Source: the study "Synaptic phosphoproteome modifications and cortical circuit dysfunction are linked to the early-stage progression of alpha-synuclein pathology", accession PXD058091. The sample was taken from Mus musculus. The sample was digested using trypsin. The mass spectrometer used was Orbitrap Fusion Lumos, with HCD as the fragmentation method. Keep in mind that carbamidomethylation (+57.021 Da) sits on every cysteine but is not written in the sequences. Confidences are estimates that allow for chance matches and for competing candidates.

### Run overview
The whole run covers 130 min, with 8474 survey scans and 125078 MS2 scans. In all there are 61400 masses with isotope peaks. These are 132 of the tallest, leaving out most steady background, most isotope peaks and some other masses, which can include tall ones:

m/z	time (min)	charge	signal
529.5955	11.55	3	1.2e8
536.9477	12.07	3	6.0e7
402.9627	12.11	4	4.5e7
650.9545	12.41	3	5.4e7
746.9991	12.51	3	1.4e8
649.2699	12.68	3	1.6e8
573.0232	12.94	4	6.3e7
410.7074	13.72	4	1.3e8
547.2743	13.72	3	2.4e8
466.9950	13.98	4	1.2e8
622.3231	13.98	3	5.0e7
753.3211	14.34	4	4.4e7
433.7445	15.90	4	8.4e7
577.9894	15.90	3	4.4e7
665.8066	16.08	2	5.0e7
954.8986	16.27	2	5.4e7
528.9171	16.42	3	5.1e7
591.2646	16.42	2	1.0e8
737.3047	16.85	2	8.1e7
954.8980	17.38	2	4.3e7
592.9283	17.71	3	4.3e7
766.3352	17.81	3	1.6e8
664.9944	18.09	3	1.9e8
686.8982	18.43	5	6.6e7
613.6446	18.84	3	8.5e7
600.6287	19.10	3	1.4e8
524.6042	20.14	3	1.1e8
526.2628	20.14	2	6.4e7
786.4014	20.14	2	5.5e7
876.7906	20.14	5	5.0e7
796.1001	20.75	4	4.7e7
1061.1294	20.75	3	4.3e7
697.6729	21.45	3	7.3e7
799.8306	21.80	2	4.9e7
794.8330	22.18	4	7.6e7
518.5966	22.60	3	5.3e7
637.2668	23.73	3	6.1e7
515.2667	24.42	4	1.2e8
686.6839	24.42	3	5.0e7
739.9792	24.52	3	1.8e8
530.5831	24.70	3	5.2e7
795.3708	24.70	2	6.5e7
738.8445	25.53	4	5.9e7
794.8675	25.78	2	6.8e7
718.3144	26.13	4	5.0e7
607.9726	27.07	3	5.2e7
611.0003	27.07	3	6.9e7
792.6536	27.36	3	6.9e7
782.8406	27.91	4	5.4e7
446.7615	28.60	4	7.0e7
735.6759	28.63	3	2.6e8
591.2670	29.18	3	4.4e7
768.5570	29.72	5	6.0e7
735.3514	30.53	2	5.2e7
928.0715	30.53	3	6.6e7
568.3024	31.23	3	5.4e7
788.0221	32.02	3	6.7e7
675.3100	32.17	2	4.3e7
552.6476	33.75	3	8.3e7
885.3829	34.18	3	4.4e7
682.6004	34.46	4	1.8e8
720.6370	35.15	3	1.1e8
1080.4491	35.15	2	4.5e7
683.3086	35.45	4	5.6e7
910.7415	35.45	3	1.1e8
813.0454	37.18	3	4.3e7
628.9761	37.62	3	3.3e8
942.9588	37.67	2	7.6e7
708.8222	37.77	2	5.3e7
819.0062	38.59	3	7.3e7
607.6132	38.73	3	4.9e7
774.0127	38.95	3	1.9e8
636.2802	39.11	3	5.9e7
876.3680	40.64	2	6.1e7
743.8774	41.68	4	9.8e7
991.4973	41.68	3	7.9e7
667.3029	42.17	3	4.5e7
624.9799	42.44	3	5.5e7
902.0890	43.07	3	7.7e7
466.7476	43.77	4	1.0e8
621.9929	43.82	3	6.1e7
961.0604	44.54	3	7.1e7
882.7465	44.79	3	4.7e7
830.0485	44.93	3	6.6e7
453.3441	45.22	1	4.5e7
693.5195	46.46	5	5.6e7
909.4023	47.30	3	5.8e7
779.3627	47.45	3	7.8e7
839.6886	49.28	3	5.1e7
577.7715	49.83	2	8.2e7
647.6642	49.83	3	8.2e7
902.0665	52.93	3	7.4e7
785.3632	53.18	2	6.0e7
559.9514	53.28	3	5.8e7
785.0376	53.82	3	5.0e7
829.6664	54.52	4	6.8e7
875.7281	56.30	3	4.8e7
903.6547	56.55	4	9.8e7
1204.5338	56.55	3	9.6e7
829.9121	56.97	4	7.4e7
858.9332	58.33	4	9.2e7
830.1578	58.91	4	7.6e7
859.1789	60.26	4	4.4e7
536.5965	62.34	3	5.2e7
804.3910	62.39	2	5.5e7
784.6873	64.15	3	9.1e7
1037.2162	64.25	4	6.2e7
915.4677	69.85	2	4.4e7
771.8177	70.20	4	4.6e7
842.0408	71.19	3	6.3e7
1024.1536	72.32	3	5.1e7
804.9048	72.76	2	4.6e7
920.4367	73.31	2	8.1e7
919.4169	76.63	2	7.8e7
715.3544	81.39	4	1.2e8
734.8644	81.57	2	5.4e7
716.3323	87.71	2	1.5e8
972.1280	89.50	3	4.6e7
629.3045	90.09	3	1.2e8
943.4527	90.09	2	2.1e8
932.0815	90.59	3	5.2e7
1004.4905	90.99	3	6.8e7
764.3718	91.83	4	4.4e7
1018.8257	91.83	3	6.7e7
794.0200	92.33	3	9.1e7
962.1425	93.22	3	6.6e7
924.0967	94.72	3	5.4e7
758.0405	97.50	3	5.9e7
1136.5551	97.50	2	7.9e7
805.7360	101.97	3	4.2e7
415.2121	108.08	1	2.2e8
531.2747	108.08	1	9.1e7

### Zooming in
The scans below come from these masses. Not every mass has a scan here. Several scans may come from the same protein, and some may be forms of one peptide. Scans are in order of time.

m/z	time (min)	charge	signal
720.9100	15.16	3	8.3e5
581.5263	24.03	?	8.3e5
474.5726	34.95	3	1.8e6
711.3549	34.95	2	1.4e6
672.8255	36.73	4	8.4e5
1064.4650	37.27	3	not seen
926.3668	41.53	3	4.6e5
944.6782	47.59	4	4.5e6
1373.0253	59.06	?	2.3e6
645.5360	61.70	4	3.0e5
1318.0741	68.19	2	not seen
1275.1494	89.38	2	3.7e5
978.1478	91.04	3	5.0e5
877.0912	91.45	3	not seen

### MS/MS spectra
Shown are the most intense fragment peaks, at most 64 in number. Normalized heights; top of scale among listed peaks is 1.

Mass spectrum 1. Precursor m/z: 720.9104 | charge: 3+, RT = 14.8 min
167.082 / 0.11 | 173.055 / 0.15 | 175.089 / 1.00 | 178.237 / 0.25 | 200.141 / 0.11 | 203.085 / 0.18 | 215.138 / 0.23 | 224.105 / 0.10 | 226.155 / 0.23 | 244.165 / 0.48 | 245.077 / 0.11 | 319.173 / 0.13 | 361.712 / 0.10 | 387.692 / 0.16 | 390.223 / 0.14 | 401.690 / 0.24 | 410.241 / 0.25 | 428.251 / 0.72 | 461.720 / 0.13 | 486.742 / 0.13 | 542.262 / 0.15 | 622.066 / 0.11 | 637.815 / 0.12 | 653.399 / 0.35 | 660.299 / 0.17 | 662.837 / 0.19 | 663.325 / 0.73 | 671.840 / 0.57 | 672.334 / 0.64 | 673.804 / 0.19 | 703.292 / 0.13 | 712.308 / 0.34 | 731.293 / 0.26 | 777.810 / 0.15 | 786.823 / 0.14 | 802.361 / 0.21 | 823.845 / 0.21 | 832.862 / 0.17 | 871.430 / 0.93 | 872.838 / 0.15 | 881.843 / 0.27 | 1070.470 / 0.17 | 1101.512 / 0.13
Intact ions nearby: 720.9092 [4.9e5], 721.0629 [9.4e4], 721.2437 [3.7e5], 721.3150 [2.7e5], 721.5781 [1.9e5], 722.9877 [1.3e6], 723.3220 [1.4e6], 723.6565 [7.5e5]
Match: AMGDEDS(ph)GDS(ph)DTS(ph)PKPSPK - 35% / AMGDEDSGDS(ph)DT(ph)S(ph)PKPSPK - 30% / AMGDEDS(ph)GDSDT(ph)S(ph)PKPSPK - 20%
The peaks do not settle the modification site.
Source protein: Disks large-associated protein 1 (Dlgap1, Q9D415)
Peak annotations (first sequence): {"a2": 175.089, "y4": 428.251, "y2": 244.165, "y6": 653.399, "y4-H2O": 410.241, "y7-H2O^2+": 401.690, "y2-H2O": 226.155, "b2": 203.085, "y7-H3PO4^2+": 361.712}

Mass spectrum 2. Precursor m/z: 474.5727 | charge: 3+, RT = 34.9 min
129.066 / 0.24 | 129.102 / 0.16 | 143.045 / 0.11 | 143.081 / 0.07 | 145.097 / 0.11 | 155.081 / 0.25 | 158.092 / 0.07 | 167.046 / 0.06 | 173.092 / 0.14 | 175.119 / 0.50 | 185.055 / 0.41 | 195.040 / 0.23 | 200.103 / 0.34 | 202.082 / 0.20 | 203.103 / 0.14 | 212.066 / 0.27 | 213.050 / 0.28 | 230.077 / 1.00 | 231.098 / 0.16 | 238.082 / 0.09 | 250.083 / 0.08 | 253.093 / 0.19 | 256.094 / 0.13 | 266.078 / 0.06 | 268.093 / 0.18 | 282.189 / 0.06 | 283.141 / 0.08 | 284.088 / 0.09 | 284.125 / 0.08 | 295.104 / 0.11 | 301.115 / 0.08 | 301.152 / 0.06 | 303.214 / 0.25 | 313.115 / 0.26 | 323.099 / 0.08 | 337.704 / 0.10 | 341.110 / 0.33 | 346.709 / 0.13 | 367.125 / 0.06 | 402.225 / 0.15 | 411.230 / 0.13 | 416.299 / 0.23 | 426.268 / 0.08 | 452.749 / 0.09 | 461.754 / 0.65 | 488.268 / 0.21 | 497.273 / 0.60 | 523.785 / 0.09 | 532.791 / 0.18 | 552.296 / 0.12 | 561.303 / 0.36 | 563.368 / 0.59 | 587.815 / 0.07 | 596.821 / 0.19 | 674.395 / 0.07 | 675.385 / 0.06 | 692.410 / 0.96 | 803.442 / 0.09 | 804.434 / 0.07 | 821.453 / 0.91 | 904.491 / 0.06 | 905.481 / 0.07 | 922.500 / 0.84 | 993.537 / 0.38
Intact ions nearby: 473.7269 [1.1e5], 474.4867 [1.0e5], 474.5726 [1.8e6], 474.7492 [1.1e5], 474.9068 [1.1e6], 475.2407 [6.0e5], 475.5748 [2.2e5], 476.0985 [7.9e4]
Match: DNAGAATEEFIKR - 99%
Source protein: Fructose-bisphosphate aldolase C (Aldoc, P05063)
Peak annotations: {"b2": 230.077, "y5": 692.410, "y6": 821.453, "y7": 922.500, "y7^2+": 461.754, "y8^2+": 497.273, "y4": 563.368, "y1": 175.119, "y8": 993.537, "y10^2+": 561.303, "internal-AGA": 200.103, "b4-NH3": 341.110, "b2-NH3": 213.050, "b2-H2O": 212.066, "y2": 303.214, "internal-AT-H2O": 155.081, "internal-AG": 129.066, "y3": 416.299, "y8-H2O^2+": 488.268, "a2": 202.082, "y11^2+": 596.821, "y9^2+": 532.791, "internal-TE": 231.098, "y6-H2O^2+": 402.225, "internal-TE-CO": 203.103, "internal-AT": 173.092, "y6^2+": 411.230, "y5^2+": 346.709, "y10-H2O^2+": 552.296, "internal-AT-CO": 145.097, "y5-H2O^2+": 337.704, "y9-H2O^2+": 523.785, "y6-H2O": 803.442, "b3-NH3": 284.088, "y7-H2O^2+": 452.749, "b3": 301.115, "y1-NH3": 158.092, "internal-AA": 143.081, "y7-NH3": 905.481, "y5-H2O": 674.395, "y11-H2O^2+": 587.815, "y6-NH3": 804.434, "internal-GAAT": 301.152, "y7-H2O": 904.491, "y5-NH3": 675.385, "y4^2+": 282.189}

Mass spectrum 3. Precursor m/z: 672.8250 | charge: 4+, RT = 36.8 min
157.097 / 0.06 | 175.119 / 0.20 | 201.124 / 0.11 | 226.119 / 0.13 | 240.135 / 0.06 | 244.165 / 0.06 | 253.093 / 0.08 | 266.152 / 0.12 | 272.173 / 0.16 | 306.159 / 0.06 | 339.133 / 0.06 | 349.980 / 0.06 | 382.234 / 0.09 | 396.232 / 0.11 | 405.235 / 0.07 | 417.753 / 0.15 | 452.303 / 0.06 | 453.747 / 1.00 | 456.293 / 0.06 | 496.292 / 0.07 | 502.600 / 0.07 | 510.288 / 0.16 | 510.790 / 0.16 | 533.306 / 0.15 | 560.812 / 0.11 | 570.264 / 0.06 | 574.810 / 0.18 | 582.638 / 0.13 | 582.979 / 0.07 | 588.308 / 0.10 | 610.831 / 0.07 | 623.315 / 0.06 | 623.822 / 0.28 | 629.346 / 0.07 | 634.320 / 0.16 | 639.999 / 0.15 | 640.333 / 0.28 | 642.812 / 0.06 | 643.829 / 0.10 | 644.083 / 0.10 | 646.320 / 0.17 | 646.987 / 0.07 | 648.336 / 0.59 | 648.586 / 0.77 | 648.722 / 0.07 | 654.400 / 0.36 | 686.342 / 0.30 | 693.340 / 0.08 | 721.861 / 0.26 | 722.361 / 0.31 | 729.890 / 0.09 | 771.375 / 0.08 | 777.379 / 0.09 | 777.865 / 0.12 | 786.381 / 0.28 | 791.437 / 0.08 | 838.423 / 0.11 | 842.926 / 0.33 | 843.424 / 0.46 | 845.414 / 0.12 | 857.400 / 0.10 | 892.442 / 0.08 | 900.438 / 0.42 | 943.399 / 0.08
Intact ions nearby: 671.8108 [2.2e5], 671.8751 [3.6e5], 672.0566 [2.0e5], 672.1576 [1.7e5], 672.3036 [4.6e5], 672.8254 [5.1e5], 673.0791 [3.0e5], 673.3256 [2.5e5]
Match: RPVVTTHDLEAPSRAN(deam)S(ph)QDSLASR - 70% / RPVVTTHDLEAPSRANS(ph)Q(deam)DSLASR - 20%
Source protein: Microtubule-associated protein 1S (Map1s, Q8C052)
Peak annotations (first sequence): {"b8^2+": 453.747, "y6": 648.336, "y16-H3PO4^2+ 13C": 843.424, "y17-H3PO4^2+": 900.438, "b6": 654.400, "y16-H3PO4^2+": 842.926, "y14-H3PO4^2+ 13C": 722.361, "y13-H3PO4^2+": 686.342, "y15-H3PO4^2+": 786.381, "y14-H3PO4^2+": 721.861, "y1": 175.119, "b10^2+": 574.810, "b9^2+ 13C": 510.790, "b9^2+": 510.288, "y5": 533.306, "b16^3+": 582.638, "y8-H3PO4": 845.414, "internal-VT": 201.124, "b7^2+": 396.232, "internal-HD": 253.093, "y8": 943.399, "b4": 452.303}

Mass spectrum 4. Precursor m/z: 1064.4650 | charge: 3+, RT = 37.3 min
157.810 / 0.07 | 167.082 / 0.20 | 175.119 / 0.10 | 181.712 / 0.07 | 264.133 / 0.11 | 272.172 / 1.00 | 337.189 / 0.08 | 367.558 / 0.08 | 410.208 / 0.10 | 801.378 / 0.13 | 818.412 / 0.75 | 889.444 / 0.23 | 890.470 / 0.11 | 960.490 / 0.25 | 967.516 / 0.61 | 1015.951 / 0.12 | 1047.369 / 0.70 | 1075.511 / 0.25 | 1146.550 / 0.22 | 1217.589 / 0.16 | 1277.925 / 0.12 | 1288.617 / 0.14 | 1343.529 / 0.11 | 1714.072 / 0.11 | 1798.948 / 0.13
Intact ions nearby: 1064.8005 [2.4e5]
Match: ADEPS(ph)PPAEEKDEGGGKEAAADAAPGPSASFR - 90%
Source protein: General transcription factor 3C polypeptide 4 (Gtf3c4, Q8BMQ2)
Peak annotations: {"y8": 818.412, "y10": 960.490, "y11": 1075.511, "y9": 889.444, "y12": 1146.550, "y13": 1217.589, "y14": 1288.617, "y8-NH3": 801.378, "y1": 175.119}

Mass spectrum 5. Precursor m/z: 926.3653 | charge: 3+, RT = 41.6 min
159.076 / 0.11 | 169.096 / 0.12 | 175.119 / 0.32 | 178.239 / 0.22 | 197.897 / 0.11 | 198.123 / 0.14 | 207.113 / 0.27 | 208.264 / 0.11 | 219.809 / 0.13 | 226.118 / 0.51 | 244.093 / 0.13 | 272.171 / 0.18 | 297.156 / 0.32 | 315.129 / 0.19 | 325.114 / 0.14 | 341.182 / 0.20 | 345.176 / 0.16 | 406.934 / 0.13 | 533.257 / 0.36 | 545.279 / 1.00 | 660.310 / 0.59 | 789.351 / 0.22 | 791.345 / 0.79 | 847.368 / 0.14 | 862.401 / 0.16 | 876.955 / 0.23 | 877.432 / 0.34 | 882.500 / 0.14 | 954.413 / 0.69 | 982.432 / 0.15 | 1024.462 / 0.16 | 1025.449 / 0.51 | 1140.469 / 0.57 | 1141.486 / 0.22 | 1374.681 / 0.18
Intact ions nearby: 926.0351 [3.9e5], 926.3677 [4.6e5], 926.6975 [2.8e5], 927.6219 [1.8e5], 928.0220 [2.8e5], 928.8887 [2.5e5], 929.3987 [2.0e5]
Match: LSS(ph)AVEAQSSTES(ph)AQDAYMDGQGQR as its M+1 isotope - 15% / LS(ph)SAVEAQSSTES(ph)AQDAYMDGQGQR as its M+1 isotope - 10% / LSSAVEAQS(ph)STES(ph)AQDAYMDGQGQR as its M+1 isotope - 10% / LSS(ph)AVEAQS(ph)STESAQDAYMDGQGQR as its M+1 isotope - 5%
The peaks do not settle the modification site.
Source protein: a variant or close relative of Disks large-associated protein 1 (Dlgap1, Q9D415), if the peptide is right
Peak annotations (first sequence): {"y5": 545.279, "y7": 791.345, "y8": 954.413, "y6": 660.310, "y10": 1140.469, "y9": 1025.449, "y1": 175.119, "b11": 1141.486, "b4-H3PO4": 341.182, "internal-AQD": 315.129, "internal-QD": 244.093}

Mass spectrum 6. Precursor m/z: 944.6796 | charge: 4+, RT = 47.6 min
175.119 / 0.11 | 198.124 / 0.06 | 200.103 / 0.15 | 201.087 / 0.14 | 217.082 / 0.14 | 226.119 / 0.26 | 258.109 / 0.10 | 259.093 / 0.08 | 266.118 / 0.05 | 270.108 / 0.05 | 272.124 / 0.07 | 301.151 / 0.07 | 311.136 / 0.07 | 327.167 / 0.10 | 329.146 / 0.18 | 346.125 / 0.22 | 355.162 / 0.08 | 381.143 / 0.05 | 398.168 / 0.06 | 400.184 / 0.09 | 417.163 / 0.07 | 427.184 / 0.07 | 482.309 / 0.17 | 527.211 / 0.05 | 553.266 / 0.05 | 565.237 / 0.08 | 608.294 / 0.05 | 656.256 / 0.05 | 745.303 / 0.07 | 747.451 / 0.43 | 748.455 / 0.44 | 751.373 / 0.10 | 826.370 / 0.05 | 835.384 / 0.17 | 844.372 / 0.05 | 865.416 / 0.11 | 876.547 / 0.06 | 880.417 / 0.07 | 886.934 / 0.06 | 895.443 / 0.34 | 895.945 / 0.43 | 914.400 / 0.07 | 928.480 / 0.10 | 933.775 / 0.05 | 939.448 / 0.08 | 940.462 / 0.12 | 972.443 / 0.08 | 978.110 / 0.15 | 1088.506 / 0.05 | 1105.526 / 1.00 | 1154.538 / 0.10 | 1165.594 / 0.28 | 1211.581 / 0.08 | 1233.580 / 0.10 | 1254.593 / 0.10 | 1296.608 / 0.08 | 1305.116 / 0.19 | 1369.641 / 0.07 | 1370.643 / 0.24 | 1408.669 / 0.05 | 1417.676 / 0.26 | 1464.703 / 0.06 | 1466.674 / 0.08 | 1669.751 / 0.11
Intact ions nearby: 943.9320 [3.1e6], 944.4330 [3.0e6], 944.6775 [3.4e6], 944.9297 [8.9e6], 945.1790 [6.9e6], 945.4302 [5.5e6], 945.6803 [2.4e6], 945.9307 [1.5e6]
Match: AGAEASEEVPQTSLSSARPGT(ph)PSDHQPQEATQFER - 30% / AGAEASEEVPQTSLS(ph)SARPGTPSDHQPQEATQFER - 30% / AGAEASEEVPQTSLSS(ph)ARPGTPSDHQPQEATQFER - 25% / AGAEASEEVPQTS(ph)LSSARPGTPSDHQPQEATQFER - 5%
The peaks do not settle the modification site.
Source protein: GRB10-interacting GYF protein 2 (Gigyf2, Q6Y7W8)
Peak annotations (first sequence): {"y9": 1105.526, "y26-H3PO4^2+": 1417.676, "y3^2+": 226.119, "b14": 1370.643, "internal-SEE": 346.125, "y24-H3PO4^2+": 1305.116, "b4": 329.146, "y14^2+": 835.384, "b3": 200.103, "y26^3+": 978.110, "internal-AE": 201.087, "internal-SE": 217.082, "y14": 1669.751, "y1": 175.119, "b24-H3PO4^2+": 1154.538, "y10": 1233.580, "y23-H3PO4^2+": 1254.593, "y6": 751.373, "internal-PQT": 327.167, "internal-QE": 258.109, "b5": 400.184, "internal-PSDHQ": 565.237, "internal-PQE": 355.162, "y26^2+": 1466.674, "internal-EE": 259.093, "b4-H2O": 311.136, "internal-EASE": 417.163, "y7": 880.417, "b8": 745.303, "internal-AEA": 272.124, "a4": 301.151, "b9-H2O": 826.370, "b9": 844.372, "y9^2+": 553.266, "y9-NH3": 1088.506, "y10-H2O^2+": 608.294}

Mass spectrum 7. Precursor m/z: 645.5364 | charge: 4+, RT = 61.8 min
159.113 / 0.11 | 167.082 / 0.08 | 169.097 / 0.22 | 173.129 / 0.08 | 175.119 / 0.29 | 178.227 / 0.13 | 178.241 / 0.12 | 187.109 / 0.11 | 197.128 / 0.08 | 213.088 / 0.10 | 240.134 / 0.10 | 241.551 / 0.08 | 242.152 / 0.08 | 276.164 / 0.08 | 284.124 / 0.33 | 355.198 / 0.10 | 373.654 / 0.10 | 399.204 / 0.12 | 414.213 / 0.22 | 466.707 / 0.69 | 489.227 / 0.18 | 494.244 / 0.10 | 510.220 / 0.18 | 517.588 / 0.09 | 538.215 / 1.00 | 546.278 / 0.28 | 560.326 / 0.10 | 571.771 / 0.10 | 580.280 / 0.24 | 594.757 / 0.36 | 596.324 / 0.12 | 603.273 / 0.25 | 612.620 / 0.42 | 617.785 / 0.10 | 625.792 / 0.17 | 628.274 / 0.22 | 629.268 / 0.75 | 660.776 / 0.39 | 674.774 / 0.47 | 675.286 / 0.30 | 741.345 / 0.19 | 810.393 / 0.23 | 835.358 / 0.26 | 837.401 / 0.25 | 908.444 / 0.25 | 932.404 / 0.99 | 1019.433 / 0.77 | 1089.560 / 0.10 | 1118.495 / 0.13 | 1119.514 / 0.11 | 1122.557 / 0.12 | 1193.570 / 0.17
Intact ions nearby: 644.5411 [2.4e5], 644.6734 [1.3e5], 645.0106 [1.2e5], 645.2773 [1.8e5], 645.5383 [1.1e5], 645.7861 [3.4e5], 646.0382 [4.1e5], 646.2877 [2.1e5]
Match: RSTS(ph)PHDVDLCLVSPCEFSHR - 70% / RS(ph)TSPHDVDLCLVSPCEFSHR - 20% / RST(ph)SPHDVDLCLVSPCEFSHR - 10%
The peaks do not settle the modification site.
Source protein: Microtubule-associated protein 1S (Map1s, Q8C052)
Peak annotations (first sequence): {"b9^2+": 538.215, "y7": 932.404, "y8": 1019.433, "y7^2+": 466.707, "b11^2+": 674.774, "b10^2+": 594.757, "y1": 175.119, "y4": 546.278, "y6": 835.358, "internal-VS-H2O": 169.097, "b4-H3PO4": 414.213, "b9-H3PO4^2+": 489.227, "y8^2+": 510.220, "b11-H3PO4^2+": 625.792, "y9": 1118.495, "y3": 399.204, "y19-H3PO4^2+": 1119.514, "internal-VS-CO": 159.113, "internal-VS": 187.109, "b6^2+": 373.654}

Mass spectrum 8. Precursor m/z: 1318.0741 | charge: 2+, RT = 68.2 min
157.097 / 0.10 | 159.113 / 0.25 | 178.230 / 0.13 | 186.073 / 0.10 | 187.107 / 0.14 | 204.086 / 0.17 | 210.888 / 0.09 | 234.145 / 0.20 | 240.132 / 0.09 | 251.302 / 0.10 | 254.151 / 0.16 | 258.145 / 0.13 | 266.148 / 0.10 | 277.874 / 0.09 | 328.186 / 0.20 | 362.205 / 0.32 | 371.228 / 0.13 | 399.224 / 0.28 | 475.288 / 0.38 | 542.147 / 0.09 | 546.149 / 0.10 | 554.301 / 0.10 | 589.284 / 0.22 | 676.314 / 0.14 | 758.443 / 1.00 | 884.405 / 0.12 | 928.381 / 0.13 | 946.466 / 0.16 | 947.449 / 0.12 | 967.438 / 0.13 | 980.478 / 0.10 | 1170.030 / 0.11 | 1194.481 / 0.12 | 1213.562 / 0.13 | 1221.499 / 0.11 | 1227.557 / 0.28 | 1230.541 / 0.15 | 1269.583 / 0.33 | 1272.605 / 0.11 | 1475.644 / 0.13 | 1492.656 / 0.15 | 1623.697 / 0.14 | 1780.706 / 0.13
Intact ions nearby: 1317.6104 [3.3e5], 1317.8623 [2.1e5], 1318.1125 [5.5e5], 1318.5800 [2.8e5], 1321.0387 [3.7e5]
Match: LVDAICDKMS(ph)DSMDTDPSVLGASK - 45% / LVDAICDKMSDS(ph)MDTDPSVLGASK - 25% / LVDAICDKMSDSMDT(ph)DPSVLGASK - 15%
The peaks do not settle the modification site.
Source protein: Ras-related protein Rab-3B (Rab3b, Q9CZT8)
Peak annotations (first sequence): {"y8": 758.443, "y5": 475.288, "y4": 362.205, "b4": 399.224, "y2": 234.145, "b3": 328.186, "b11-H3PO4": 1230.541, "a4": 371.228}

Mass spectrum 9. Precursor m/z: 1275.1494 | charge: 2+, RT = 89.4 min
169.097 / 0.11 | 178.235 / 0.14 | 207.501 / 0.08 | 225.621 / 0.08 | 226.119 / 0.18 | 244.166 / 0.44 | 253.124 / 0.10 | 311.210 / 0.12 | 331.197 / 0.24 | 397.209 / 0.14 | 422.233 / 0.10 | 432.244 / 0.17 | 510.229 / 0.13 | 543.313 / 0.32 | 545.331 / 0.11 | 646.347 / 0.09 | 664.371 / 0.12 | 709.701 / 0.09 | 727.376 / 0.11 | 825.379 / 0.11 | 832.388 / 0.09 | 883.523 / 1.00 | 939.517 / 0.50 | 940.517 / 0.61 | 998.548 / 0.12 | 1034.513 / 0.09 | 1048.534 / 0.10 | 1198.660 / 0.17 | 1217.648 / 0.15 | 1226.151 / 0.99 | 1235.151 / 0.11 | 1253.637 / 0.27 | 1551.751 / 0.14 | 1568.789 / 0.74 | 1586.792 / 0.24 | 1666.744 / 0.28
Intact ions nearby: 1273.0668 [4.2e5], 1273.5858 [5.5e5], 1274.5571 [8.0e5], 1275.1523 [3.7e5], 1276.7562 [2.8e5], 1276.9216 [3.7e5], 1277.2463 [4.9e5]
Match: AVS(ph)EVSINRSLDSLDPAGLLTSPK - 45% / AVSEVS(ph)INRSLDSLDPAGLLTSPK - 25% / AVSEVSINRS(ph)LDSLDPAGLLTSPK - 20%
The peaks do not settle the modification site.
Source protein: Disks large-associated protein 1 (Dlgap1, Q9D415)
Peak annotations (first sequence): {"y9": 883.523, "precursor-H3PO4^2+": 1226.151, "b15-H3PO4": 1568.789, "y18-NH3^2+": 940.517, "y2": 244.166, "b15": 1666.744, "b12-H3PO4": 1253.637, "y3": 331.197, "internal-PAG": 226.119, "y12": 1198.660, "y4": 432.244, "b14": 1551.751, "internal-LDPA": 397.209, "y10": 998.548, "y5": 545.331, "b14-H3PO4^2+": 727.376, "b15-NH3^2+": 825.379, "internal-PA": 169.097}

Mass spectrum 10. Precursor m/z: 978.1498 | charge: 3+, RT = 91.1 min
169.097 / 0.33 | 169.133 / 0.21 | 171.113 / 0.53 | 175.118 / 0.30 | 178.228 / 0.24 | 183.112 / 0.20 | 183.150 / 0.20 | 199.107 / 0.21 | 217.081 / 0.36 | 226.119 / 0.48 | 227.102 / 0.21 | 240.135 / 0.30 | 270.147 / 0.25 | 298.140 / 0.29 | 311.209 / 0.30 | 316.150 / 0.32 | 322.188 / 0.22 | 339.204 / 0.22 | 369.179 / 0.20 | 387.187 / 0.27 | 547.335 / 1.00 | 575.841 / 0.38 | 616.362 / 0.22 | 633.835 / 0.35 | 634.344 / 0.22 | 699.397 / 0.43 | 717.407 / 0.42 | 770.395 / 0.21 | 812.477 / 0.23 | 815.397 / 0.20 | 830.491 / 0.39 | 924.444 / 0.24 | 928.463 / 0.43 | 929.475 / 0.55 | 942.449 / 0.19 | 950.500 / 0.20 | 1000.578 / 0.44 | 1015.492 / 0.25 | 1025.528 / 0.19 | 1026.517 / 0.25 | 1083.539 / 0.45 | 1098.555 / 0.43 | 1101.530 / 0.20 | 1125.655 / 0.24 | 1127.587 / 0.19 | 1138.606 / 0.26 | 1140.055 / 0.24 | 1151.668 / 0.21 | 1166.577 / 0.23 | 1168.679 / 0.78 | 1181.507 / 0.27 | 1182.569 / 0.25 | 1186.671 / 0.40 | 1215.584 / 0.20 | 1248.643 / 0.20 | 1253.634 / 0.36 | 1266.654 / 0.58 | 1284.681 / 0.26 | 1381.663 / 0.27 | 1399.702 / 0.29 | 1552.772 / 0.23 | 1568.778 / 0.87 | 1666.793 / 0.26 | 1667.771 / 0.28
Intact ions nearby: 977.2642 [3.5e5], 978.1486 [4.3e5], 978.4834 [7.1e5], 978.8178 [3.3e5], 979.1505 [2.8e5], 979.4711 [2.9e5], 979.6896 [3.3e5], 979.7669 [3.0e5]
Match: AVSEVS(ph)INRSLDSLDPAGLLTS(ph)PKFR - 50% / AVSEVSINRS(ph)LDSLDPAGLLTS(ph)PKFR - 35% / AVSEVSINRSLDS(ph)LDPAGLLTS(ph)PKFR - 10%
The peaks do not settle the modification site.
Source protein: Disks large-associated protein 1 (Dlgap1, Q9D415)
Peak annotations (first sequence): {"y4": 547.335, "b15-H3PO4": 1568.778, "y11-H3PO4": 1168.679, "y11": 1266.654, "b2": 171.113, "internal-PAG": 226.119, "y9-H3PO4": 1000.578, "y9": 1098.555, "y7": 928.463, "y6-H3PO4": 717.407, "y7-H3PO4": 830.491, "b12-H3PO4": 1253.634, "internal-SE": 217.081, "y11^2+": 633.835, "internal-PA": 169.097, "internal-VSE": 316.150, "y1": 175.118, "b3-H2O": 240.135, "internal-VSE-H2O": 298.140, "y12": 1381.663, "b4": 387.187, "b15": 1666.793, "b11-H3PO4": 1138.606, "internal-PAGL": 339.204, "y5-H3PO4": 616.362, "y2": 322.188, "y11-H2O": 1248.643, "b21-NH3^2+": 1101.530, "b4-H2O": 369.179, "y21-NH3^2+": 1215.584, "b10-H3PO4": 1025.528}

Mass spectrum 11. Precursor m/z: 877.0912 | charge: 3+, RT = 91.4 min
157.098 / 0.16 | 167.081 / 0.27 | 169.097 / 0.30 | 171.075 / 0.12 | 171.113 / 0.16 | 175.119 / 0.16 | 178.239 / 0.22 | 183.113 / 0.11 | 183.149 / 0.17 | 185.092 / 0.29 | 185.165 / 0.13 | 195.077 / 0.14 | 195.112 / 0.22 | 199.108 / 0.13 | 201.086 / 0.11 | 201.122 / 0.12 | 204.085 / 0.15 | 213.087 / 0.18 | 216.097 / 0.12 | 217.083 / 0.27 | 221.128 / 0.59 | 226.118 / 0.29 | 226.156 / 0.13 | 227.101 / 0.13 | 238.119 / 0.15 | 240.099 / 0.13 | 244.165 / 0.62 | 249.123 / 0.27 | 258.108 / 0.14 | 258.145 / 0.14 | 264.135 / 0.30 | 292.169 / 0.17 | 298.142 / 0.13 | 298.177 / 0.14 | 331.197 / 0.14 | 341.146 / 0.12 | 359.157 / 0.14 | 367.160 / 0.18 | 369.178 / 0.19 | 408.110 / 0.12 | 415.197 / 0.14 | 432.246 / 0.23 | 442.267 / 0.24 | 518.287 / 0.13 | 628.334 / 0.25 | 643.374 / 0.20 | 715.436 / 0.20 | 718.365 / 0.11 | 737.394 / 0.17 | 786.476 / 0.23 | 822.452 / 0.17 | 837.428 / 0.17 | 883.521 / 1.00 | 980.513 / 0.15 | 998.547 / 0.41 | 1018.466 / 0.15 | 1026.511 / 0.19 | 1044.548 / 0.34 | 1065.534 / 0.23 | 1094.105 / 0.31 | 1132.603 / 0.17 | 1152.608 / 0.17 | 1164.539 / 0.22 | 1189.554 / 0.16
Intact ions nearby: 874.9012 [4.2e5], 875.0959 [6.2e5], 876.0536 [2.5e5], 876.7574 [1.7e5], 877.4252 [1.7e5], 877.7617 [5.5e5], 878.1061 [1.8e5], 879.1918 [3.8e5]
Match: AVSEVS(ph)INRS(ph)LDSLDPAGLLTSPK - 30% / AVSEVS(ph)INRSLDS(ph)LDPAGLLTSPK - 25% / AVSEVSINRS(ph)LDS(ph)LDPAGLLTSPK - 15% / AVS(ph)EVS(ph)INRSLDSLDPAGLLTSPK - 10%
The peaks do not settle the modification site.
Source protein: Disks large-associated protein 1 (Dlgap1, Q9D415), if the peptide is right
Peak annotations (first sequence): {"y9": 883.521, "y2": 244.165, "y10": 998.547, "internal-PAG": 226.118, "y9^2+": 442.267, "y8": 786.476, "y4": 432.246, "y7": 715.436, "b4-H2O": 369.178, "y3-H2O^2+": 157.098, "b2": 171.113, "b9-H2O": 1018.466, "b3": 258.145, "y3": 331.197, "y2-H2O": 226.156, "internal-DPAG": 341.146}

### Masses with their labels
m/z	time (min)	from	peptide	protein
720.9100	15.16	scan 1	AMGDEDS(ph)GDS(ph)DTS(ph)PKPSPK (site uncertain)	Dlgap1
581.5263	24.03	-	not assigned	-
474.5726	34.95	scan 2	DNAGAATEEFIKR	Aldoc
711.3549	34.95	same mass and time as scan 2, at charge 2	DNAGAATEEFIKR	Aldoc
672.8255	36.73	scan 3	RPVVTTHDLEAPSRAN(deam)S(ph)QDSLASR (uncertain)	Map1s
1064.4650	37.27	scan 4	ADEPS(ph)PPAEEKDEGGGKEAAADAAPGPSASFR	Gtf3c4
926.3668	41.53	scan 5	LSS(ph)AVEAQSSTES(ph)AQDAYMDGQGQR as its M+1 isotope (only a guess)	a variant or close relative of Dlgap1, if the peptide is right
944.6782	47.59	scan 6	AGAEASEEVPQTSLSSARPGT(ph)PSDHQPQEATQFER (site uncertain)	Gigyf2
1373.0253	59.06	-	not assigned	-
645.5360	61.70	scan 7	RSTS(ph)PHDVDLCLVSPCEFSHR (site uncertain)	Map1s
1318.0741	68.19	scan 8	LVDAICDKMS(ph)DSMDTDPSVLGASK (site uncertain)	Rab3b
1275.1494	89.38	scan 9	AVS(ph)EVSINRSLDSLDPAGLLTSPK (site uncertain)	Dlgap1
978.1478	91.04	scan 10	AVSEVS(ph)INRSLDSLDPAGLLTS(ph)PKFR (site uncertain)	Dlgap1
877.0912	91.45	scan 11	AVSEVS(ph)INRS(ph)LDSLDPAGLLTSPK (only a guess)	Dlgap1, if the peptide is right

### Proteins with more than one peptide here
- Scans 1, 9 and 10: 3 peptides of Disks large-associated protein 1 (Dlgap1, Q9D415). These scans cover residues 356-374 and 416-441 of its 992 residues. Scans 5 and 11 may belong here too.
- Scans 3 and 7: 2 peptides of Microtubule-associated protein 1S (Map1s, Q8C052). These scans cover residues 446-469 and 657-677 of its 973 residues.